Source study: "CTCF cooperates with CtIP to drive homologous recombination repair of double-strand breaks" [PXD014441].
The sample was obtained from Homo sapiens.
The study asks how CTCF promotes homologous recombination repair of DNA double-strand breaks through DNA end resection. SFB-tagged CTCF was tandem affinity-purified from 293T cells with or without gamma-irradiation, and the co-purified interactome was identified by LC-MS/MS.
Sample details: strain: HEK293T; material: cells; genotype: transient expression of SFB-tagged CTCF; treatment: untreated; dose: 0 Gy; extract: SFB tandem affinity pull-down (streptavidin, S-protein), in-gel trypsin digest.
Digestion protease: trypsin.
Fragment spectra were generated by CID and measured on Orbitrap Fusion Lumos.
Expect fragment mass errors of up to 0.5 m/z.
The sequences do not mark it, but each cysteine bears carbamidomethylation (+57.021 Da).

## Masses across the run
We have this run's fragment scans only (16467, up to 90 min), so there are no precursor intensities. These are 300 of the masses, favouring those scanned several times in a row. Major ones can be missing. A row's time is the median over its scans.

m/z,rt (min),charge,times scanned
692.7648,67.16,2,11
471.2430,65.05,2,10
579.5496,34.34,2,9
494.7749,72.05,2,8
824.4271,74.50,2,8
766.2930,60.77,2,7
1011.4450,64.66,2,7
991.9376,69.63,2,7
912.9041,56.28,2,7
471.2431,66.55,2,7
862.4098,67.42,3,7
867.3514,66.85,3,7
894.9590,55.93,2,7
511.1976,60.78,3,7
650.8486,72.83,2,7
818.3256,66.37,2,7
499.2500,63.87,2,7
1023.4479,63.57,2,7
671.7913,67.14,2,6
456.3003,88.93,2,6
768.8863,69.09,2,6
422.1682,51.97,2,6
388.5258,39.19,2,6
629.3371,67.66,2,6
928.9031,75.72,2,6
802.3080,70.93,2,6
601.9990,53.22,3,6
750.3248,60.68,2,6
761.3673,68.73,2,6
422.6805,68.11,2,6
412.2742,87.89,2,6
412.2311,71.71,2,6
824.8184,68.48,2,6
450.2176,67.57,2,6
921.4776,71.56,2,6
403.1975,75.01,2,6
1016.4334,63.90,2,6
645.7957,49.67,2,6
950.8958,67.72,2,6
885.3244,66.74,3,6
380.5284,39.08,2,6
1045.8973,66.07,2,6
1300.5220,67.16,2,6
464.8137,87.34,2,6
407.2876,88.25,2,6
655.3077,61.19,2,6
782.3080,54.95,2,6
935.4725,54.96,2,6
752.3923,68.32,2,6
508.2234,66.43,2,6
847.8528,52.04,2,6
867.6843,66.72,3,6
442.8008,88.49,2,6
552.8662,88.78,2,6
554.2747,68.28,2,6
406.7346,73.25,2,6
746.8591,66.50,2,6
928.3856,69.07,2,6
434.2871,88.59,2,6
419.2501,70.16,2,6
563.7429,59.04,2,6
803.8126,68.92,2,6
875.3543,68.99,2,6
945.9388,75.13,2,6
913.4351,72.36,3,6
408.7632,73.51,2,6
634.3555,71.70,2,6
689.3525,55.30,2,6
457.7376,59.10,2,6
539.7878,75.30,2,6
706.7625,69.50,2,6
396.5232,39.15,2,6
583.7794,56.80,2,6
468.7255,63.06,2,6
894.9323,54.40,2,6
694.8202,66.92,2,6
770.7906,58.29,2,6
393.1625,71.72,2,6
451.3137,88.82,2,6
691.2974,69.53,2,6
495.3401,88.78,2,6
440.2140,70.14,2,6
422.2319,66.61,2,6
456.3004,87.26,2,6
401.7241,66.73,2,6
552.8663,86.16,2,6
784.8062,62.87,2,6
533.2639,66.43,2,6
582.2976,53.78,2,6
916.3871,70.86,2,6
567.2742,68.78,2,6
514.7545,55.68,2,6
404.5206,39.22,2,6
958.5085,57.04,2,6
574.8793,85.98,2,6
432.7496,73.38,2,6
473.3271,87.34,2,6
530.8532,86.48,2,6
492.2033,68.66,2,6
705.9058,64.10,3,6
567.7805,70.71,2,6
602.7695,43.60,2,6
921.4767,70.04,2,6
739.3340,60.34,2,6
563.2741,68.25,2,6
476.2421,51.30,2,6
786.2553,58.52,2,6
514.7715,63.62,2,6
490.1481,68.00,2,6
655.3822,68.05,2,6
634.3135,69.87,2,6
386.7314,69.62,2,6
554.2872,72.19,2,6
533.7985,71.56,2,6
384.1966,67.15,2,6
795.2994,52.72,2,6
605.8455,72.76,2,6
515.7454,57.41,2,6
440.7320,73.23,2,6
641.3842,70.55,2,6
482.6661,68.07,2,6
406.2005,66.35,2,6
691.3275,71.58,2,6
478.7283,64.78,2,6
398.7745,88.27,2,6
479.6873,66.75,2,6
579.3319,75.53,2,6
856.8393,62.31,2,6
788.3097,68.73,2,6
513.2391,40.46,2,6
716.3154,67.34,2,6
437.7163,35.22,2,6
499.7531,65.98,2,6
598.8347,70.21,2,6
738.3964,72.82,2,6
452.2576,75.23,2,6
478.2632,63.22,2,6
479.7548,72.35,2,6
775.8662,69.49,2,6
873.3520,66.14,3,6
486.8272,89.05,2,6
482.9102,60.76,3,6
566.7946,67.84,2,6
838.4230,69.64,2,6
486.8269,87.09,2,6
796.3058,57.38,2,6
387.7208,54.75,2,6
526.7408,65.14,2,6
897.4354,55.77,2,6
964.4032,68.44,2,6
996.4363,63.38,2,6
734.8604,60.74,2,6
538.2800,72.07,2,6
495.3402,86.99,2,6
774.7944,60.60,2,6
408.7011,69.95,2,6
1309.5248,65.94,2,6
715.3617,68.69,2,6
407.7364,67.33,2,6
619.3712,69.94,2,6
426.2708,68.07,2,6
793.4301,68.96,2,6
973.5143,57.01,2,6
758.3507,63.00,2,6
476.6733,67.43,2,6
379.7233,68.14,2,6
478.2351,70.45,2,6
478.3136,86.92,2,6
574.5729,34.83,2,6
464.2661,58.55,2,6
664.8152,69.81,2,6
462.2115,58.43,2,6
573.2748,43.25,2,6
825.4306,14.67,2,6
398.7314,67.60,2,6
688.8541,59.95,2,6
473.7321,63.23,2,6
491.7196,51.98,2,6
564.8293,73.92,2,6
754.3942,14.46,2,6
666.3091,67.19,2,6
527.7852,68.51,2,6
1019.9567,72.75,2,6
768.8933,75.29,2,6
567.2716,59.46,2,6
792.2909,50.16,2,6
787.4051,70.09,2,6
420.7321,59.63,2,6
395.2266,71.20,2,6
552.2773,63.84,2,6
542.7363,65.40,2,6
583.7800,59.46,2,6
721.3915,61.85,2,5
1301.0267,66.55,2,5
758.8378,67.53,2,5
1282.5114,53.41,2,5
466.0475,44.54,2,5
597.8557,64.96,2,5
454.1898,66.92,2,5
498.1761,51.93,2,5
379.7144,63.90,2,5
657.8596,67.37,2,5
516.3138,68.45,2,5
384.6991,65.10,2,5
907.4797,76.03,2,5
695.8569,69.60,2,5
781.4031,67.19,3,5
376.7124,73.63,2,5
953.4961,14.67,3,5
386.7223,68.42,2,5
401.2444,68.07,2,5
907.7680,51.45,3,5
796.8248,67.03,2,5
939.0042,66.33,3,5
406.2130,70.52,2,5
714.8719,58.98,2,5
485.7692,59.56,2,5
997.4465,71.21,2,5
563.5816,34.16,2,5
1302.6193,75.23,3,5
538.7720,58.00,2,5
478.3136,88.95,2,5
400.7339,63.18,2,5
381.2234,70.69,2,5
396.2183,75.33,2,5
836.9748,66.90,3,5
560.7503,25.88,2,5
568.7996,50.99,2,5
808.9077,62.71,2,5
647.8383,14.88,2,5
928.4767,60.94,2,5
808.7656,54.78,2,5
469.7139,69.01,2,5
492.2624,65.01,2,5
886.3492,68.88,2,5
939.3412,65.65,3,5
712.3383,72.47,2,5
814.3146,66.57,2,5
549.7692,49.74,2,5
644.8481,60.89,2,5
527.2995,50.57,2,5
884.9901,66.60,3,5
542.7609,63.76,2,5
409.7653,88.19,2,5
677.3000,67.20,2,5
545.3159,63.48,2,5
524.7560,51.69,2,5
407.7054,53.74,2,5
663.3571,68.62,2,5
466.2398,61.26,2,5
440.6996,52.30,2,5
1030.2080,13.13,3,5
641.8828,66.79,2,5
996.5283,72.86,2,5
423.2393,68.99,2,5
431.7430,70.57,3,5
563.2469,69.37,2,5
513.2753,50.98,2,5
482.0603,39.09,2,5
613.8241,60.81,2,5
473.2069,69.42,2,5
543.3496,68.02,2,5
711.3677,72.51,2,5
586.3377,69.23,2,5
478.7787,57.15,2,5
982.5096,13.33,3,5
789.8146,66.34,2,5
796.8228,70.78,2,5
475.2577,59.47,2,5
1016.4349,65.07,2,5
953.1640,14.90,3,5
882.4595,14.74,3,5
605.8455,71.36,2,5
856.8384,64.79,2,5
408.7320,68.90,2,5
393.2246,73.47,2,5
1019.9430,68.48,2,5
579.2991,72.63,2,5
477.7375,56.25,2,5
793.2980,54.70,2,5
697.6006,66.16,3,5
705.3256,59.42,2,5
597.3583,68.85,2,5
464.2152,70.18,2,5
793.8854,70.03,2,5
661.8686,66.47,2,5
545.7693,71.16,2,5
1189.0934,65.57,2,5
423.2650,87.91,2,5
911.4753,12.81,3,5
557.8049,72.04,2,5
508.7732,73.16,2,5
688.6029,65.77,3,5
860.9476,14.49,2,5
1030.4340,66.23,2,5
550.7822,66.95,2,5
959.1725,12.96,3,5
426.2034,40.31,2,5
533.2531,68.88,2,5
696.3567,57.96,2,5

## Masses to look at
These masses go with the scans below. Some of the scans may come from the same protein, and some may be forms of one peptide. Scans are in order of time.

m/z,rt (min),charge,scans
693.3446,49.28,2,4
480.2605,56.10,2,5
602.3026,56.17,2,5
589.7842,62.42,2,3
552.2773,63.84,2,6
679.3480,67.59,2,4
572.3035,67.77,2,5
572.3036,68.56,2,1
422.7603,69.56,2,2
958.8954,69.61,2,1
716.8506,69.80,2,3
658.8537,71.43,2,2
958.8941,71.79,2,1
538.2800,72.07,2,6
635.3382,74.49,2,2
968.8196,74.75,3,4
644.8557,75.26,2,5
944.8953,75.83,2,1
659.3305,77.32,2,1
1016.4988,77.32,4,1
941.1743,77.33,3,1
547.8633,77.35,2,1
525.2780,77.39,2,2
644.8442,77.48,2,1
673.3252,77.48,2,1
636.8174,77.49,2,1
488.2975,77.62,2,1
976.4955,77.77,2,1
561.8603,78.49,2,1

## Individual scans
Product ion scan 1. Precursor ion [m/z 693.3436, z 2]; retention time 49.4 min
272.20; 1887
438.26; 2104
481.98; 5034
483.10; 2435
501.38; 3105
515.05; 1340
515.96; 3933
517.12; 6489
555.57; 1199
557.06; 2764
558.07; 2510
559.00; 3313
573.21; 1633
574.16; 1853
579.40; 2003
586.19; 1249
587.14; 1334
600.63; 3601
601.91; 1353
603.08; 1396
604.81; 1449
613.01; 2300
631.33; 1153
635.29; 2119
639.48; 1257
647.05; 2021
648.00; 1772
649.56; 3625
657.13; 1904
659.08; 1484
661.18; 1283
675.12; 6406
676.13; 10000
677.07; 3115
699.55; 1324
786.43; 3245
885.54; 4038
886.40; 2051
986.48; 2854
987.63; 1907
Peak assignments: b8 (885.54), b7 (786.43), y4 (501.38), b9 (986.48), b8 M+1 (886.40), b9 M+1 (987.63), a3 or y2 (272.20), b5 (574.16), y6 (699.55)
Peptide matches:
1. [Formyl]-AAECNIVVTQPR 80%
Source protein: ATP-dependent RNA helicase A (DHX9, Q08211), if the peptide is right

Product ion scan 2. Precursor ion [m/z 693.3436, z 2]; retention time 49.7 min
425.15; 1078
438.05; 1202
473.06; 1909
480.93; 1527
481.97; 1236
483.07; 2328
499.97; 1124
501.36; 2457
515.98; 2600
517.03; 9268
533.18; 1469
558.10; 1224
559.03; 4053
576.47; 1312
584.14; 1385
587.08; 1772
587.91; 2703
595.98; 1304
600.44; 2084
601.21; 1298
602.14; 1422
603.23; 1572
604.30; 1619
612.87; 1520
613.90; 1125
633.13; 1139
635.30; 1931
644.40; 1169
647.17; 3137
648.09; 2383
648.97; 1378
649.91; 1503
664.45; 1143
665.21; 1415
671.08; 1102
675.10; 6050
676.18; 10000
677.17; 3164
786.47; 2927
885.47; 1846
Peak assignments: no ion series assigned
Peptide matches: no confident match

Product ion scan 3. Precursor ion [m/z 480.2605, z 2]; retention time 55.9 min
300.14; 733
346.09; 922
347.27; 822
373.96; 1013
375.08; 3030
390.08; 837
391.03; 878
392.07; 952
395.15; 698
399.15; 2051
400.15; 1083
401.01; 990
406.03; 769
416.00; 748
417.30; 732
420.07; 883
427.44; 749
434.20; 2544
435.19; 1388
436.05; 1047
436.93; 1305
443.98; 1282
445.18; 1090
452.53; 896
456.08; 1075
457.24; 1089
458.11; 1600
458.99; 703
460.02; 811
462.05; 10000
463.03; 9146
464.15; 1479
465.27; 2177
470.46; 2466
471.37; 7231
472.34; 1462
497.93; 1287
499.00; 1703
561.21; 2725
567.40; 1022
Peak assignments: no ion series assigned
Peptide matches: no reliable match

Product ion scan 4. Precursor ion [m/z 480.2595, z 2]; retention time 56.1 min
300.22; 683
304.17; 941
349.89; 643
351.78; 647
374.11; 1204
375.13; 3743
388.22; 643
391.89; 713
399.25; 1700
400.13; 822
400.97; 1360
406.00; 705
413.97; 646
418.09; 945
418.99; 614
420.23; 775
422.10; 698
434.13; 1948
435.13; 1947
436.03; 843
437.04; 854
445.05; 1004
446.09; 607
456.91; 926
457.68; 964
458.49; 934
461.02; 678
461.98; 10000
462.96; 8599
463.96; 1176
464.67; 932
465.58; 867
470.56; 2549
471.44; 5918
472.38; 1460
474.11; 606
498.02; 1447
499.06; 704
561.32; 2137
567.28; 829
Peak assignments: parent-18^2+ (471.44), y3 (375.13), y5 (561.32), b4 (399.25), y2 (304.17), b6-18 (567.28), b3 (300.22)
Peptide matches:
1. [Formyl]-ISAVSVAER 85%
Source protein: ATP-dependent RNA helicase A (DHX9, Q08211)

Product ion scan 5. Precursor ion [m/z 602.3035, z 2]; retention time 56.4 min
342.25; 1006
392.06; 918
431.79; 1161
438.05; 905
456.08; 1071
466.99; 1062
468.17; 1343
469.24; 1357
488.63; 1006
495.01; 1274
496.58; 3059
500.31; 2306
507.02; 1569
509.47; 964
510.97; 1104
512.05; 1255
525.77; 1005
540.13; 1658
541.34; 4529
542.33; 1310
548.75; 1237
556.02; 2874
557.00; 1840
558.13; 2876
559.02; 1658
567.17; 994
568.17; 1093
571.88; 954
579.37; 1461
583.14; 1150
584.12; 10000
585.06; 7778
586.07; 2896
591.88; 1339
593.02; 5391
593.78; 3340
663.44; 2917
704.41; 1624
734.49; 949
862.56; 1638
Peak assignments: parent-18^2+ (593.02), b5 (541.34), y5 (663.44), y4 (500.31), y7 (862.56), b6 (704.41), b5 M+1 (542.33), y7^2+ (431.79), b3 (342.25), y6 (734.49)
Peptide matches:
1. [Formyl]-DVVQAYPEVR 35%
Source protein: ATP-dependent RNA helicase A (DHX9, Q08211), if the peptide is right

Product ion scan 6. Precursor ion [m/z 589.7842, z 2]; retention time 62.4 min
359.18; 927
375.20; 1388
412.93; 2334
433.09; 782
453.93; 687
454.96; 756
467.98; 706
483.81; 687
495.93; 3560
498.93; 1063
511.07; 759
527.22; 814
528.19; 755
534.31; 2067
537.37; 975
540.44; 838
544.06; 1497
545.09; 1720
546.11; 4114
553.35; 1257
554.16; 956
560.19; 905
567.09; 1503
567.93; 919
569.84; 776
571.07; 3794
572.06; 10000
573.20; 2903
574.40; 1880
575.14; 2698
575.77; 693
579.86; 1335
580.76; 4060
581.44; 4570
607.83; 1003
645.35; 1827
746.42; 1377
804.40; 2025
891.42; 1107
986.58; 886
Peak assignments: parent-18^2+ (580.76), y9^2+ (495.93), b4 (534.31), b7 (804.40), y6 (645.35), y3 (375.20), y7 (746.42), b8 (891.42), b3 (433.09)
Peptide matches:
1. [Formyl]-CPFTGNVSIR 90%
Source protein: Small ribosomal subunit protein uS17 (RPS11, P62280)

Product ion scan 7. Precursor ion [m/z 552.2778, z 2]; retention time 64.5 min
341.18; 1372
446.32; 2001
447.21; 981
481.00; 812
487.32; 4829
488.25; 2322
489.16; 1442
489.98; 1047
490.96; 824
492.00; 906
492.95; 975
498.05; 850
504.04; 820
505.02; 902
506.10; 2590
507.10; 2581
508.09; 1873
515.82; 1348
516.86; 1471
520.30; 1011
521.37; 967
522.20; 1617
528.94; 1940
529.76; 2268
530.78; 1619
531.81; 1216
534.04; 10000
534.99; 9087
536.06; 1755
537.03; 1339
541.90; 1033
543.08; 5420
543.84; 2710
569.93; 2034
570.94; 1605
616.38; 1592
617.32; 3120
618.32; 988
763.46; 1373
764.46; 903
Peak assignments: parent-18^2+ (543.08), y4 (487.32), b5 (617.32), y7^2+ (446.32), y5 (616.38), y6 (763.46), b3 (341.18), b5 M+1 (618.32)
Peptide matches:
1. [Formyl]-LAQFEPSQR 90%
Source protein: ATP-dependent RNA helicase A (DHX9, Q08211)

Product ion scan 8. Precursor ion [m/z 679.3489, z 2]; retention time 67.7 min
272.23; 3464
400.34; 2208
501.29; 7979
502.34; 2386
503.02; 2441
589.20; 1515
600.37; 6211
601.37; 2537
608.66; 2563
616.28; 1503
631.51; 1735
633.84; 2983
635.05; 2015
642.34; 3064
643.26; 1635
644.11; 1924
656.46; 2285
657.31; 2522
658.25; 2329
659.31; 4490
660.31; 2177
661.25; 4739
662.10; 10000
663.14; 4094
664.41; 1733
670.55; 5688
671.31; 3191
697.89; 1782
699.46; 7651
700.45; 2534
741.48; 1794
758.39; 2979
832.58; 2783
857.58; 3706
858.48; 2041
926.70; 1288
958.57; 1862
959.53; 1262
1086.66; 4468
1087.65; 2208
Peak assignments: y4 (501.29), y6 (699.46), y5 (600.37), parent-18^2+ (670.55), b6 (659.31), y9 (1086.66), b8 (857.58), y2 (272.23), b6-17 (642.34), b7 (758.39), y5 M+1 (601.37), y6 M+1 (700.45), y4 M+1 (502.34), y3 (400.34), y9 M+1 (1087.65), b6 M+1 (660.31), b8 M+1 (858.48), y11^2+ (644.11), b9 (958.57), b6-17 M+1 (643.26), y8 (926.70), b9 M+1 (959.53)
Peptide matches:
1. AAECNIVVTQPR 99%
Source protein: ATP-dependent RNA helicase A (DHX9, Q08211)

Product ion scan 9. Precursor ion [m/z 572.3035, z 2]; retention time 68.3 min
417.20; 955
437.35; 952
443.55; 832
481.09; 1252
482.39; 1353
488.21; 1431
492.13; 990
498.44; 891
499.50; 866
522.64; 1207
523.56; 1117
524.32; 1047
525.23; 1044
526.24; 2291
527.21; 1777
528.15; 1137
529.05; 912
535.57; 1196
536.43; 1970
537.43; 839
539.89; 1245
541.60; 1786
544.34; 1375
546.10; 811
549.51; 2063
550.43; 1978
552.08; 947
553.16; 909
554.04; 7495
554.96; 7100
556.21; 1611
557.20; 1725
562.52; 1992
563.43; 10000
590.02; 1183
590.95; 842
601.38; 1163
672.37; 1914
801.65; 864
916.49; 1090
Peak assignments: parent-18^2+ (563.43), y3 (417.20)
Peptide matches:
1. EAIDLGQELR 25%

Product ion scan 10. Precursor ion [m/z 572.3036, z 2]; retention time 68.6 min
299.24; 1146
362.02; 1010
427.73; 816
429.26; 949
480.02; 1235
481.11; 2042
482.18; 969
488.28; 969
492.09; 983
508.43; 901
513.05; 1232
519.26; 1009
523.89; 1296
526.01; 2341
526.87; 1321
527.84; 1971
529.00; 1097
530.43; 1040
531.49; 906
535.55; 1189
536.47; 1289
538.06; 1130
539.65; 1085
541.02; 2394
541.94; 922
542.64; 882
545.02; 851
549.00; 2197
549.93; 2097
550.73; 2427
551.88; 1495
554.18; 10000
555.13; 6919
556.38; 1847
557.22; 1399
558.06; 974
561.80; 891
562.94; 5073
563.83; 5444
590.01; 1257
Peak assignments: no ion series assigned
Peptide matches: unknown

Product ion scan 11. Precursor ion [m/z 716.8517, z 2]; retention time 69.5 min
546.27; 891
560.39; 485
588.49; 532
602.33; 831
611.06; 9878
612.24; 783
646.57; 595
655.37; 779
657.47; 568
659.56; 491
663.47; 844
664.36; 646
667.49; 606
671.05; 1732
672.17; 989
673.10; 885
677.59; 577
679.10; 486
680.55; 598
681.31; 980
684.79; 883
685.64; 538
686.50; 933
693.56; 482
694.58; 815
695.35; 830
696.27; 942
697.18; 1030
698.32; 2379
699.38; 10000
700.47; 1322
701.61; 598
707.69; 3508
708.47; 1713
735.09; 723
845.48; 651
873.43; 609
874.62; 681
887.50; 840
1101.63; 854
Peak assignments: y11^2+ (611.06), parent-18^2+ (707.69), y5 (546.27), b10 (1101.63), b8 (887.50), y8 (845.48), y12^2+ (646.57), b5 (588.49), y6 (659.56), a5 (560.39)
Peptide matches:
1. [Formyl]-LAPDYDALDVANK 85%
Source protein: Large ribosomal subunit protein uL23 (RPL23A, P62750)

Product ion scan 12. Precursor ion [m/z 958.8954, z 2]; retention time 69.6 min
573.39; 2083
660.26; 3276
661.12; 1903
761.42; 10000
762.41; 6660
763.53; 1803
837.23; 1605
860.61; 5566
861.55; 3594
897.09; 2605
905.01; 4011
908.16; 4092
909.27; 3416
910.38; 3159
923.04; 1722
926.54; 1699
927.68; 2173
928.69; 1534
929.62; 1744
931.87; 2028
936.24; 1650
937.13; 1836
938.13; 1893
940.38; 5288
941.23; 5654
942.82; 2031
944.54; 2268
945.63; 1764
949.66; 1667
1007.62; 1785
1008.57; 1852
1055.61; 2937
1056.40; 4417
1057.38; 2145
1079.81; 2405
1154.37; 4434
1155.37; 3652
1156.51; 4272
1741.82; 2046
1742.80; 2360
Peak assignments: y7 (761.42), y8 (860.61), b9 (1156.51), y8 M+1 (861.55), y6 (660.26), b15 (1742.80), y5 (573.39), y9 (1007.62)
Peptide matches:
1. [Formyl]-CNDCNM[Oxidation]AFVTSGELVR 40%
Source protein: Transcriptional repressor CTCFL (CTCFL, Q8NI51), if the peptide is right

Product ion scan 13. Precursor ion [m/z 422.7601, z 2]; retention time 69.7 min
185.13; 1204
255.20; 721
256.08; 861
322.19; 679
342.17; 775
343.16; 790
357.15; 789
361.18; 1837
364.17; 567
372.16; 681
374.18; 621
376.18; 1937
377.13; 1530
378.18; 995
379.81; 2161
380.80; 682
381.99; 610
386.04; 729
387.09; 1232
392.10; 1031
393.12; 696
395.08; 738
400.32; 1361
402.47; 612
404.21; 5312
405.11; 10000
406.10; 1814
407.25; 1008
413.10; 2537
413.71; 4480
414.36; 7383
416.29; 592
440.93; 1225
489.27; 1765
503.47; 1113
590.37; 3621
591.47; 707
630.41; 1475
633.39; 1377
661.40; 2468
Peak assignments: no ion series assigned
Peptide matches: none found

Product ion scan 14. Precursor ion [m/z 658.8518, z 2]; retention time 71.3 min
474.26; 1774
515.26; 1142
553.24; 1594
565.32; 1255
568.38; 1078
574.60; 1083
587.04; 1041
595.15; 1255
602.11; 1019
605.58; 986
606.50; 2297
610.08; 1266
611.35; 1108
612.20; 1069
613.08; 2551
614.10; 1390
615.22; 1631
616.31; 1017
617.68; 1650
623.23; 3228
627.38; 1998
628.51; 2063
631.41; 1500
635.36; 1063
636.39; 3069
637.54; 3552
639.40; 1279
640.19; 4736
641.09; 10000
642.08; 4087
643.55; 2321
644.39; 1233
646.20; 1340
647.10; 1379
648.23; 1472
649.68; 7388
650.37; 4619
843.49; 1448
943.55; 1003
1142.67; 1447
Peak assignments: no ion series assigned
Peptide matches: unidentified

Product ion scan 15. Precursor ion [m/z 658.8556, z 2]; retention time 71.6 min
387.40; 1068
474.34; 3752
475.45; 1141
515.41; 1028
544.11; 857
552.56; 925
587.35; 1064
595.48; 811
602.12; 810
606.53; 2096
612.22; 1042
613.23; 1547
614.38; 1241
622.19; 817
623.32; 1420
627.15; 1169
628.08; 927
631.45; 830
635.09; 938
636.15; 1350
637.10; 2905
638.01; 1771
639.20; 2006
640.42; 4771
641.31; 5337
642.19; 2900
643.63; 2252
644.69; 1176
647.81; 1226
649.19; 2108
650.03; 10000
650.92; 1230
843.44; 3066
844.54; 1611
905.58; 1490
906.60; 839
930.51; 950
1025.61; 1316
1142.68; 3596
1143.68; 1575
Peak assignments: parent-18^2+ (650.03), b6-18 (641.31), y4 (474.34), b11 (1142.68), b8 (843.44), b6-18 M+1 (642.19), b8 M+1 (844.54), b11 M+1 (1143.68), y8 (905.58), b10-18 (1025.61), y4 M+1 (475.45), y3 (387.40), y5 (587.35), b9 (930.51), y8 M+1 (906.60)
Peptide matches:
1. [Formyl]-LAAQSCALSLVR 85%
Source protein: ATP-dependent RNA helicase A (DHX9, Q08211)

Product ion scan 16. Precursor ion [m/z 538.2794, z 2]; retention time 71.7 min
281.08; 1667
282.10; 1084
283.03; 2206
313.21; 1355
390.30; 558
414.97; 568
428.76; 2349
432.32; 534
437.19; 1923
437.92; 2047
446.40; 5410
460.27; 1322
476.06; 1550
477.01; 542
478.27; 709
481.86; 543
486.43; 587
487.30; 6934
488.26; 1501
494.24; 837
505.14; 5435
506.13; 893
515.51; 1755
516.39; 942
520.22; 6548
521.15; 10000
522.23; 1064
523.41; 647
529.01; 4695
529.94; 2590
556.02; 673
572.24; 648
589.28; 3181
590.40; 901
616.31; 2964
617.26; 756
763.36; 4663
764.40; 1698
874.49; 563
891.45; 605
Compared with scan 7, the neutral mass is about 28.00 Da lighter. The peaks in common include that scan's y4, y5, y6 and y7^2+. Shifted by that mass: scan 7's b3 to 313.21, b5 to 589.28.
Peak assignments: y4 (487.30), y7^2+ (446.40), parent-18^2+ (529.01), y6 (763.36), b5 (589.28), y5 (616.31), y7-18^2+ (437.19), y6 M+1 (764.40), y4 M+1 (488.26), b3 (313.21), b4 (460.27), b5 M+1 (590.40), y5 M+1 (617.26), b5-17 (572.24), y7 (891.45), y7-17 (874.49), y3 (390.30), y8^2+ (481.86), a4 (432.32)
Peptide matches:
1. LAQFEPSQR 99%
Source protein: ATP-dependent RNA helicase A (DHX9, Q08211)

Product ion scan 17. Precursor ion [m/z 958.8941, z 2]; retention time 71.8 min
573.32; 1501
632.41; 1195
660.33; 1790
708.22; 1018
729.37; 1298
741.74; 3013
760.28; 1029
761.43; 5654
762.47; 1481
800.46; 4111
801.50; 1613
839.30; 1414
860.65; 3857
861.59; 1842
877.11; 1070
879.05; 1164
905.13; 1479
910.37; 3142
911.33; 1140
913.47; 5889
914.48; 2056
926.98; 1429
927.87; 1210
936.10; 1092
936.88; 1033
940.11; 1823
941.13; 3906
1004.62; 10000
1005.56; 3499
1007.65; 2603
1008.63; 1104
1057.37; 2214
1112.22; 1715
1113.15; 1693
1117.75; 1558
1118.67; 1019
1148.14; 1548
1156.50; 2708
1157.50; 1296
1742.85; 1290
Peak assignments: y7 (761.43), y8 (860.65), b7 (910.37), b9 (1156.50), y9 (1007.65), b8 (1057.37), y8 M+1 (861.59), y6 (660.33), y5 (573.32), y7 M+1 (762.47), b6 (839.30), b9 M+1 (1157.50), b15 (1742.85), b7 M+1 (911.33), y9 M+1 (1008.63)
Peptide matches:
1. [Formyl]-CNDCNM[Oxidation]AFVTSGELVR 35%
Source protein: Transcriptional repressor CTCFL (CTCFL, Q8NI51), if the peptide is right

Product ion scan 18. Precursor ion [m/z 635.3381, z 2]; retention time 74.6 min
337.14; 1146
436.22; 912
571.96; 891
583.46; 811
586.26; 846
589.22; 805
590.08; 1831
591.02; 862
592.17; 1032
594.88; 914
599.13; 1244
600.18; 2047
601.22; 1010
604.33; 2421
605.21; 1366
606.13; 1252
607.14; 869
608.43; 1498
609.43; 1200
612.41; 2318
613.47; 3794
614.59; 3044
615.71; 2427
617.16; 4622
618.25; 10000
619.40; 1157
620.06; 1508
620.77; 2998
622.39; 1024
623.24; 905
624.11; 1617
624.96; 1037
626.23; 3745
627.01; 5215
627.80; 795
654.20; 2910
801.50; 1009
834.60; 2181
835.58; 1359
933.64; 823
Peak assignments: no ion series assigned
Peptide matches: unassigned

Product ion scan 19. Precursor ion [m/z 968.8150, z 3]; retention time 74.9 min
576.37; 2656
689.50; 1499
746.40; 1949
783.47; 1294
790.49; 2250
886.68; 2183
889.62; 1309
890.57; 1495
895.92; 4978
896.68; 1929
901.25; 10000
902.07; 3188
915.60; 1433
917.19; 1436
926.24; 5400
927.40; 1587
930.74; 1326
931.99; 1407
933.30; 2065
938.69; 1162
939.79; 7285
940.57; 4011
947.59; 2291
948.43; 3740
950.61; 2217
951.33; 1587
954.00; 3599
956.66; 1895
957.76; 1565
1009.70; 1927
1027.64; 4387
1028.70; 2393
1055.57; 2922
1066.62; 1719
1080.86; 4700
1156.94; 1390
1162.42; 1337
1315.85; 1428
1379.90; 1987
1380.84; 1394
Peak assignments: y18^2+ (939.79), b19-18^2+ (926.24), b10 (1027.64), y5 (576.37), b10 M+1 (1028.70), y7 (790.49), b27^2+ (1379.90), b7 (746.40), b9 (956.66), y6 (689.50), y18-18^2+ (930.74), y8 (889.62), y14^2+ (783.47)
Peptide matches:
1. TTPPSVYPLAPGSAAQT[Formyl]NSM[Oxidation]VTLGCLVK 15%
2. TTPPSVYPLAPGSAAQTNS[Formyl]M[Oxidation]VTLGCLVK 15%
3. TTPPSVYPLAPGS[Formyl]AAQTNSM[Oxidation]VTLGCLVK 5%
These differ only in where the modification sits.

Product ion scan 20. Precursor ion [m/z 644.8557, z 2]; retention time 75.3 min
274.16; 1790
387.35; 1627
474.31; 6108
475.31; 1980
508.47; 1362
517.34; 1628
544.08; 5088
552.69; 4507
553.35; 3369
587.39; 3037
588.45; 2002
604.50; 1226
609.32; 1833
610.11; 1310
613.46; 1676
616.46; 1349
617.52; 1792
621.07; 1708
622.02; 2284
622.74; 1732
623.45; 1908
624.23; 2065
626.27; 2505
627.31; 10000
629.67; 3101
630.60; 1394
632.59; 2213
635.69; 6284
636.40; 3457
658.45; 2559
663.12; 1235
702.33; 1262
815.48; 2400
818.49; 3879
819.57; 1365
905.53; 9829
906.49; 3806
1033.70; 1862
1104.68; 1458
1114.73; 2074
Compared with scan 15, this peptide measures about 28.00 Da lighter. Shared peaks include that scan's y3, y4, y5 and y8. Shifted by that mass: that scan's b8 to 815.48, b11 to 1114.73.
Peak assignments: y8 (905.53), parent-18^2+ (635.69), y4 (474.31), y10^2+ (552.69), y7 (818.49), y8 M+1 (906.49), y5 (587.39), y6 (658.45), b8 (815.48), b11 (1114.73), y4 M+1 (475.31), y9 (1033.70), y2 (274.16), y9^2+ (517.34), y3 (387.35), y10 (1104.68), y7 M+1 (819.57), b7 (702.33)
Peptide matches:
1. LAAQSCALSLVR 99%
Source protein: ATP-dependent RNA helicase A (DHX9, Q08211)

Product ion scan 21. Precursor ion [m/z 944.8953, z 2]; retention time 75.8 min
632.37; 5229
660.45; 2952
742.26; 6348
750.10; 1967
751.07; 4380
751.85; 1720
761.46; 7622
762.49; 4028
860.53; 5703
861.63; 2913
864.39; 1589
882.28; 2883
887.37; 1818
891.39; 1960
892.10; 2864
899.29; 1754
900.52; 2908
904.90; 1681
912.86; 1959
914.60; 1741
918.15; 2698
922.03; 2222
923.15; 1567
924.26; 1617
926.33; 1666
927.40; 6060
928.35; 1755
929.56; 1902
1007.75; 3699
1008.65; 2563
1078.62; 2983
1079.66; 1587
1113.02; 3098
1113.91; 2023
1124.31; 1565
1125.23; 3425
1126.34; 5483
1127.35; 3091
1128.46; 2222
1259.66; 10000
Peak assignments: y7 (761.46), y8 (860.53), y7 M+1 (762.49), y9 (1007.75), y10 (1078.62), y6 (660.45), y8 M+1 (861.63), b7 (882.28), y9 M+1 (1008.65), y10 M+1 (1079.66)
Peptide matches:
1. CNDCNM[Oxidation]AFVTSGELVR 90%
Source protein: Transcriptional repressor CTCFL (CTCFL, Q8NI51)

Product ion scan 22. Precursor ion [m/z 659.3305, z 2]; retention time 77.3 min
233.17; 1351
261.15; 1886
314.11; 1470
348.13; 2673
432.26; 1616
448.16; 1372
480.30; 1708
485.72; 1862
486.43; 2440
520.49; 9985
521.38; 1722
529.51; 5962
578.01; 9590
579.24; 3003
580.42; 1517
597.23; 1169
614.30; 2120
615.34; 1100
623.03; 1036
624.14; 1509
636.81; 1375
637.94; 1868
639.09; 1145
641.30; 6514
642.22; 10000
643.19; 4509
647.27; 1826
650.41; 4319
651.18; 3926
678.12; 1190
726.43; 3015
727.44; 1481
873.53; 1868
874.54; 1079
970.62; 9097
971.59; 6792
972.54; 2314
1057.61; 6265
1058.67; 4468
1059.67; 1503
Peak assignments: y10^2+ (578.01), y8 (970.62), y8 M+1 (971.59), y9 (1057.61), y9^2+ (529.51), y9 M+1 (1058.67), parent-18^2+ (650.41), y6 (726.43), b3 (348.13), b2 (261.15), y7 (873.53), y8^2+ (485.72), y4 (480.30), y6 M+1 (727.44), a2 (233.17), y7 M+1 (874.54)
Peptide matches:
1. YPSPFFVFGEK 99%
Source protein: ATP-dependent RNA helicase A (DHX9, Q08211)

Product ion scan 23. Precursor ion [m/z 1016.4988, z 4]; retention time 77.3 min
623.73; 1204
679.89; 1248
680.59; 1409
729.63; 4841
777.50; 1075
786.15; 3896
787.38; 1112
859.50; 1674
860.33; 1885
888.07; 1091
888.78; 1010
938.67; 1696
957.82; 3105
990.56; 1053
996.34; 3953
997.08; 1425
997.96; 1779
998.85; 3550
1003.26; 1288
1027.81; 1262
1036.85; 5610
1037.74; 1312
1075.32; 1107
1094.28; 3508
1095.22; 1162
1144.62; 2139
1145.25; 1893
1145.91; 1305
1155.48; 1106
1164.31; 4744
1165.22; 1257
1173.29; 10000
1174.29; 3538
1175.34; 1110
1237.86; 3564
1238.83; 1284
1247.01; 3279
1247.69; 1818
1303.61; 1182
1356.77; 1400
Peak assignments: y22^2+ (1173.29), y19^2+ (1036.85), b13^2+ (729.63), b18^2+ (996.34), b14^2+ (786.15), y20^2+ (1094.28), y23^2+ (1247.01), y21^2+ (1145.25), b17^2+ (938.67), b15^2+ (859.50), b12^2+ (679.89), y24^2+ (1303.61), b20^2+ (1075.32), b16^2+ (888.07)
Peptide matches:
1. QVFAENKDEIALVLFGTDGTDN[Deamidated]PLSGGDQYQNITVHR 20%
2. QVFAENKDEIALVLFGTDGTDNPLSGGDQYQN[Deamidated]ITVHR 20%
3. QVFAENKDEIALVLFGTDGTDNPLSGGDQYQ[Deamidated]NITVHR 15%
4. QVFAENKDEIALVLFGTDGTDNPLSGGDQ[Deamidated]YQNITVHR 15%
These differ only in where the modification sits.
Source protein: X-ray repair cross-complementing protein 5 (XRCC5, P13010), if the peptide is right

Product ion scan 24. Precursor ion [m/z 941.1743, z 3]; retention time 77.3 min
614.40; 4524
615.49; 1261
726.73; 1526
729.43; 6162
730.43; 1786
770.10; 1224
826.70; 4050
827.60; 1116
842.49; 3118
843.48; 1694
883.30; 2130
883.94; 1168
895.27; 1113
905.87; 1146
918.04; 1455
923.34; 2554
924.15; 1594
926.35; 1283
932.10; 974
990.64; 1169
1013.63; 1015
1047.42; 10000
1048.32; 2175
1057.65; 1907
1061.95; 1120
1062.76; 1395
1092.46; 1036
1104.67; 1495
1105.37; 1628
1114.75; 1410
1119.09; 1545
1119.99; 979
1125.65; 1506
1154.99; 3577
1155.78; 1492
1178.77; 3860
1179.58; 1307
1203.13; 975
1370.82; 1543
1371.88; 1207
Peak assignments: b20^2+ (1047.42), y6 (729.43), y5 (614.40), b16^2+ (826.70), y7 (842.49), b17^2+ (883.30), y9 (1057.65), y6 M+1 (730.43), y7 M+1 (843.48), b13 (1370.82), y13^2+ (726.73), b21^2+ (1104.67), b11 (1114.75), y5 M+1 (615.49), b15^2+ (770.10), b13 M+1 (1371.88), b19^2+ (990.64), b10 (1013.63)
Peptide matches:
1. AAMEALVVEVTKQPAIISQLDPVNER 90%
Source protein: ATP-dependent RNA helicase A (DHX9, Q08211)

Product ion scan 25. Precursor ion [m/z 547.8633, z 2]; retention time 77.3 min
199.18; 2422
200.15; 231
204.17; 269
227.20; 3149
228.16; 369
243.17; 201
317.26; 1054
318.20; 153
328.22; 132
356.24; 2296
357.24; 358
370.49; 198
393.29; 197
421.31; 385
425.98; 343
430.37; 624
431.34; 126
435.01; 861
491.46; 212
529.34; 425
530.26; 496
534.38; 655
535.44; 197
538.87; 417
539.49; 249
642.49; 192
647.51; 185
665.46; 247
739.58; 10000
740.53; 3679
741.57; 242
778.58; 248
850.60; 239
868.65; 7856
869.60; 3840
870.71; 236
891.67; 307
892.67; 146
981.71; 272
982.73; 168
Peak assignments: y7 (739.58), y8 (868.65), y8 M+1 (869.60), y7 M+1 (740.53), b2 (227.20), a2 (199.18), b3 (356.24), y3 (317.26), y8^2+ (435.01), b5-18 (534.38), y4 (430.37), parent-18^2+ (538.87), b3 M+1 (357.24), y8-18^2+ (425.98), b8 (891.67), y9 (981.71), y2 (204.17), b7 (778.58), b6 (665.46), y8-18 (850.60), y9^2+ (491.46), b5-18 M+1 (535.44), b6-18 (647.51), y9 M+1 (982.73), b8 M+1 (892.67), y4 M+1 (431.34)
Peptide matches:
1. LLEPVLLLGK 99%
Source protein: Small ribosomal subunit protein uS9 (RPS16, P62249)

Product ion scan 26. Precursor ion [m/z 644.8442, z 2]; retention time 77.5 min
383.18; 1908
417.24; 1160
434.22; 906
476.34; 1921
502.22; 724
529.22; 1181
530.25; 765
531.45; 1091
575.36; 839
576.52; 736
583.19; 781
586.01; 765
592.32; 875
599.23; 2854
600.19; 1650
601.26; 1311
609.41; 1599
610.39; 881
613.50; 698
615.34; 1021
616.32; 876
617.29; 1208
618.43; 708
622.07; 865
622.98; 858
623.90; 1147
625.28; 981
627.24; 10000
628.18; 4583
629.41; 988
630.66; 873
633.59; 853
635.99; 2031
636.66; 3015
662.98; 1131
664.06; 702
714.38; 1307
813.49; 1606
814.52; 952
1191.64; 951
Peak assignments: parent-18^2+ (635.99), y4 (476.34), b8 (813.49), b7 (714.38), b6 (615.34), b8 M+1 (814.52), y5 (575.36), b5 (502.22)
Peptide matches:
1. [Formyl]-AAMEALVVEVTK 30%
Source protein: ATP-dependent RNA helicase A (DHX9, Q08211), if the peptide is right

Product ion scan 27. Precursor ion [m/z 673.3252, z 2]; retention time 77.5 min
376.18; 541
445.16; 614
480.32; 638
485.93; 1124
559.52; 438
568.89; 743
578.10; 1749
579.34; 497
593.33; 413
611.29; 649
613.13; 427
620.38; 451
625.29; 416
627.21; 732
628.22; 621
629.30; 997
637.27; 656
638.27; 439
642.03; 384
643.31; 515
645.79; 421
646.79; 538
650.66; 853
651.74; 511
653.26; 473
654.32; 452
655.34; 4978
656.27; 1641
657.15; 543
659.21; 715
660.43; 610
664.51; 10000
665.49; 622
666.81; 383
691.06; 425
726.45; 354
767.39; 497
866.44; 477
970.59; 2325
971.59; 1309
Against scan 22, this peptide measures about 27.99 Da heavier. Shared peaks include that scan's y4, y6, y8, y8^2+ and y10^2+. Moved by the same mass: that scan's b3 to 376.18.
Peak assignments: parent-18^2+ (664.51), y8 (970.59), y10^2+ (578.10), y8 M+1 (971.59), y8^2+ (485.93), y4 (480.32), a4 (445.16), b3 (376.18), b6 (767.39), b7 (866.44), b5 (620.38), y6 (726.45)
Peptide matches:
1. [Formyl]-YPSPFFVFGEK 90%
Source protein: ATP-dependent RNA helicase A (DHX9, Q08211)

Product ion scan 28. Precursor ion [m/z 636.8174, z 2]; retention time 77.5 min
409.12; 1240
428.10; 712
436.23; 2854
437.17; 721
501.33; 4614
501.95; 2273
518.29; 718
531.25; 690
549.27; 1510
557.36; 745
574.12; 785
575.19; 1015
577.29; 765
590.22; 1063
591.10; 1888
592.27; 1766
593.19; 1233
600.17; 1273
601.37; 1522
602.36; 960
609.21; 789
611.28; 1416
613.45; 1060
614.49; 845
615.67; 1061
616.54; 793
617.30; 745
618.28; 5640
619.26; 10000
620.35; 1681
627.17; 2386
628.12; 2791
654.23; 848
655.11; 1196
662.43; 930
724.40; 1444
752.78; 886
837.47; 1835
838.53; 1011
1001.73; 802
Peak assignments: y8^2+ (501.33), y3 (436.23), parent-18^2+ (628.12), b7 (837.47), y4 (549.27), b6 (724.40), b5 (611.28), b7 M+1 (838.53), y5 (662.43), y3 M+1 (437.17), y4-18 (531.25)
Peptide matches:
1. [Formyl]-GWPLELLCEK 40%
Source protein: Interleukin enhancer-binding factor 3 (ILF3, Q12906) (or a close relative), if the peptide is right

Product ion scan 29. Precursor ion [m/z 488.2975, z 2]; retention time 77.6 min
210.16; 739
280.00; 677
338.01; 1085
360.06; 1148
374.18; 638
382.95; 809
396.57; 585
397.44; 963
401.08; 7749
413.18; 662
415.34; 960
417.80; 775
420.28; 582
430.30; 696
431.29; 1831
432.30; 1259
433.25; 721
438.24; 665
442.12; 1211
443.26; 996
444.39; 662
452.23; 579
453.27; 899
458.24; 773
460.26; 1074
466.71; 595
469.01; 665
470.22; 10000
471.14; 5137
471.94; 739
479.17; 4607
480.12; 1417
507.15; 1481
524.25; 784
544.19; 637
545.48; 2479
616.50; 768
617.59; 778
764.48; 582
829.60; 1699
Peak assignments: parent-18^2+ (479.17), y5 (545.48), b4 (431.29), b8 (829.60), y4-17 (415.34), y8^2+ (417.80), y6 (616.50)
Peptide matches:
1. [Formyl]-IAFAITAIK 85%
Source protein: Small ribosomal subunit protein uS13 (RPS18, P62269)

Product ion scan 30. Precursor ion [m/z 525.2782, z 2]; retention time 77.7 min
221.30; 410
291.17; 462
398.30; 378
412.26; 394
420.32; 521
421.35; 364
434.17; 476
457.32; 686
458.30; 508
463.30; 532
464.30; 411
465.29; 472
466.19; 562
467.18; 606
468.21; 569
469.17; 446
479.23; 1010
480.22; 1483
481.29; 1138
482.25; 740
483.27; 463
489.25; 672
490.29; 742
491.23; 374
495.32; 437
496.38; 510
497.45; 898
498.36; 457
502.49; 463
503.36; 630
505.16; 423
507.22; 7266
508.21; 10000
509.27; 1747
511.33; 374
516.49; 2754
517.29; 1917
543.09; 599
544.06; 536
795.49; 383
Peak assignments: parent-18^2+ (516.49), y4 (420.32), y3 (291.17), y7 (795.49)
Peptide matches:
1. [Formyl]-LIDFLESGK 40%
Source protein: Probable ATP-dependent RNA helicase DDX17 (DDX17, Q92841), if the peptide is right

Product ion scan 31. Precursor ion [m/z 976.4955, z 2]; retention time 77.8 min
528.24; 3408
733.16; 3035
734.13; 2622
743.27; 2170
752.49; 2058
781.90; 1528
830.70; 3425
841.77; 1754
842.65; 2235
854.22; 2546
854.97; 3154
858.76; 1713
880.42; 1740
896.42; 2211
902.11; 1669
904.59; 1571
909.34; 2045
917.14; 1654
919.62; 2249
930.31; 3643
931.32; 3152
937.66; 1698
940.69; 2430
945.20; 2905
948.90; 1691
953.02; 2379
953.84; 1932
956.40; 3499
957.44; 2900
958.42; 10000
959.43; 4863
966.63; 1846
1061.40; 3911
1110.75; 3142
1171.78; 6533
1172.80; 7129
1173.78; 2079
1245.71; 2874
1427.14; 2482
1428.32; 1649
Peak assignments: no ion series assigned
Peptide matches: unidentified

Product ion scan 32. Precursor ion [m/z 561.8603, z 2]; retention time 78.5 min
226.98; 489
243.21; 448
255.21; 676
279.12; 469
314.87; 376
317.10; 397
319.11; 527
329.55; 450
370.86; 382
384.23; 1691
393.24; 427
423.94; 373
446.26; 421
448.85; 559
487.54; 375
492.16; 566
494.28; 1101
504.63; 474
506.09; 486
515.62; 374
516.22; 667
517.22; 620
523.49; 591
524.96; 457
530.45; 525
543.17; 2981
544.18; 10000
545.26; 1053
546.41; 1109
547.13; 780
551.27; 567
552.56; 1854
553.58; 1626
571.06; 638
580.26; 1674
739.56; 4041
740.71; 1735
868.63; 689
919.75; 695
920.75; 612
Compared with scan 25, the neutral mass is about 27.99 Da heavier. Shared peaks include scan 25's y7 and y8. Shifted by that mass: scan 25's b2 to 255.21, b3 to 384.23, b8 to 919.75.
Peak assignments: y7 (739.56), y7 M+1 (740.71), b3 (384.23), b5 (580.26), b8 (919.75), y8 (868.63), b2 (255.21)
Peptide matches:
1. [Formyl]-LLEPVLLLGK 90%
Source protein: Small ribosomal subunit protein uS9 (RPS16, P62249)

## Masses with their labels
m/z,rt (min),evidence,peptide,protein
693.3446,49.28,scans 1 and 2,[Formyl]-AAECNIVVTQPR (uncertain),"DHX9, if the peptide is right"
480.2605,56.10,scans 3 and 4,[Formyl]-ISAVSVAER,DHX9
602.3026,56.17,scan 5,[Formyl]-DVVQAYPEVR (only a guess),"DHX9, if the peptide is right"
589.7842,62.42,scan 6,[Formyl]-CPFTGNVSIR,RPS11
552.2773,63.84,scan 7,[Formyl]-LAQFEPSQR,DHX9
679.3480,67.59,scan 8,AAECNIVVTQPR,DHX9
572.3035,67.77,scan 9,EAIDLGQELR (only a guess),-
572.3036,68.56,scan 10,unassigned,-
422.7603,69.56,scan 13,unassigned,-
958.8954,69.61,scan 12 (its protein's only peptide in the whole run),[Formyl]-CNDCNM[Oxidation]AFVTSGELVR (only a guess),"CTCFL, if the peptide is right (rests on one peptide)"
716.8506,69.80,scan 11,[Formyl]-LAPDYDALDVANK,RPL23A
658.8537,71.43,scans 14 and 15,[Formyl]-LAAQSCALSLVR,DHX9
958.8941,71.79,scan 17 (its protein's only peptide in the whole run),[Formyl]-CNDCNM[Oxidation]AFVTSGELVR (only a guess),"CTCFL, if the peptide is right (rests on one peptide)"
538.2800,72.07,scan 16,LAQFEPSQR,DHX9
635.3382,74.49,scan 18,unassigned,-
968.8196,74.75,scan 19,TTPPSVYPLAPGSAAQT[Formyl]NSM[Oxidation]VTLGCLVK (only a guess),-
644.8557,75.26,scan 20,LAAQSCALSLVR,DHX9
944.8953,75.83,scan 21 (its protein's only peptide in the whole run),CNDCNM[Oxidation]AFVTSGELVR,CTCFL (rests on one peptide)
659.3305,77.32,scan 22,YPSPFFVFGEK,DHX9
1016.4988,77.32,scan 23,QVFAENKDEIALVLFGTDGTDN[Deamidated]PLSGGDQYQNITVHR (only a guess),"XRCC5, if the peptide is right"
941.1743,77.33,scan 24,AAMEALVVEVTKQPAIISQLDPVNER,DHX9
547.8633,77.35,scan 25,LLEPVLLLGK,RPS16
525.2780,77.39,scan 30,[Formyl]-LIDFLESGK (only a guess),"DDX17, if the peptide is right"
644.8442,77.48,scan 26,[Formyl]-AAMEALVVEVTK (only a guess),"DHX9, if the peptide is right"
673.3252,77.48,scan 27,[Formyl]-YPSPFFVFGEK,DHX9
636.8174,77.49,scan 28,[Formyl]-GWPLELLCEK (only a guess),"ILF3 (or a close relative), if the peptide is right"
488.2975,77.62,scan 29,[Formyl]-IAFAITAIK,RPS18
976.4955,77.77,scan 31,unassigned,-
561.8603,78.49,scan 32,[Formyl]-LLEPVLLLGK,RPS16

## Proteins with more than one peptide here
- Scans 4, 7, 8, 15, 16, 20, 22, 24 and 27: 6 peptides of ATP-dependent RNA helicase A (DHX9, Q08211). These scans cover residues 237-248, 315-323, 435-446, 448-456, 1038-1048 and 1105-1130 of its 1270 residues. Scans 1, 5 and 26 may belong here too.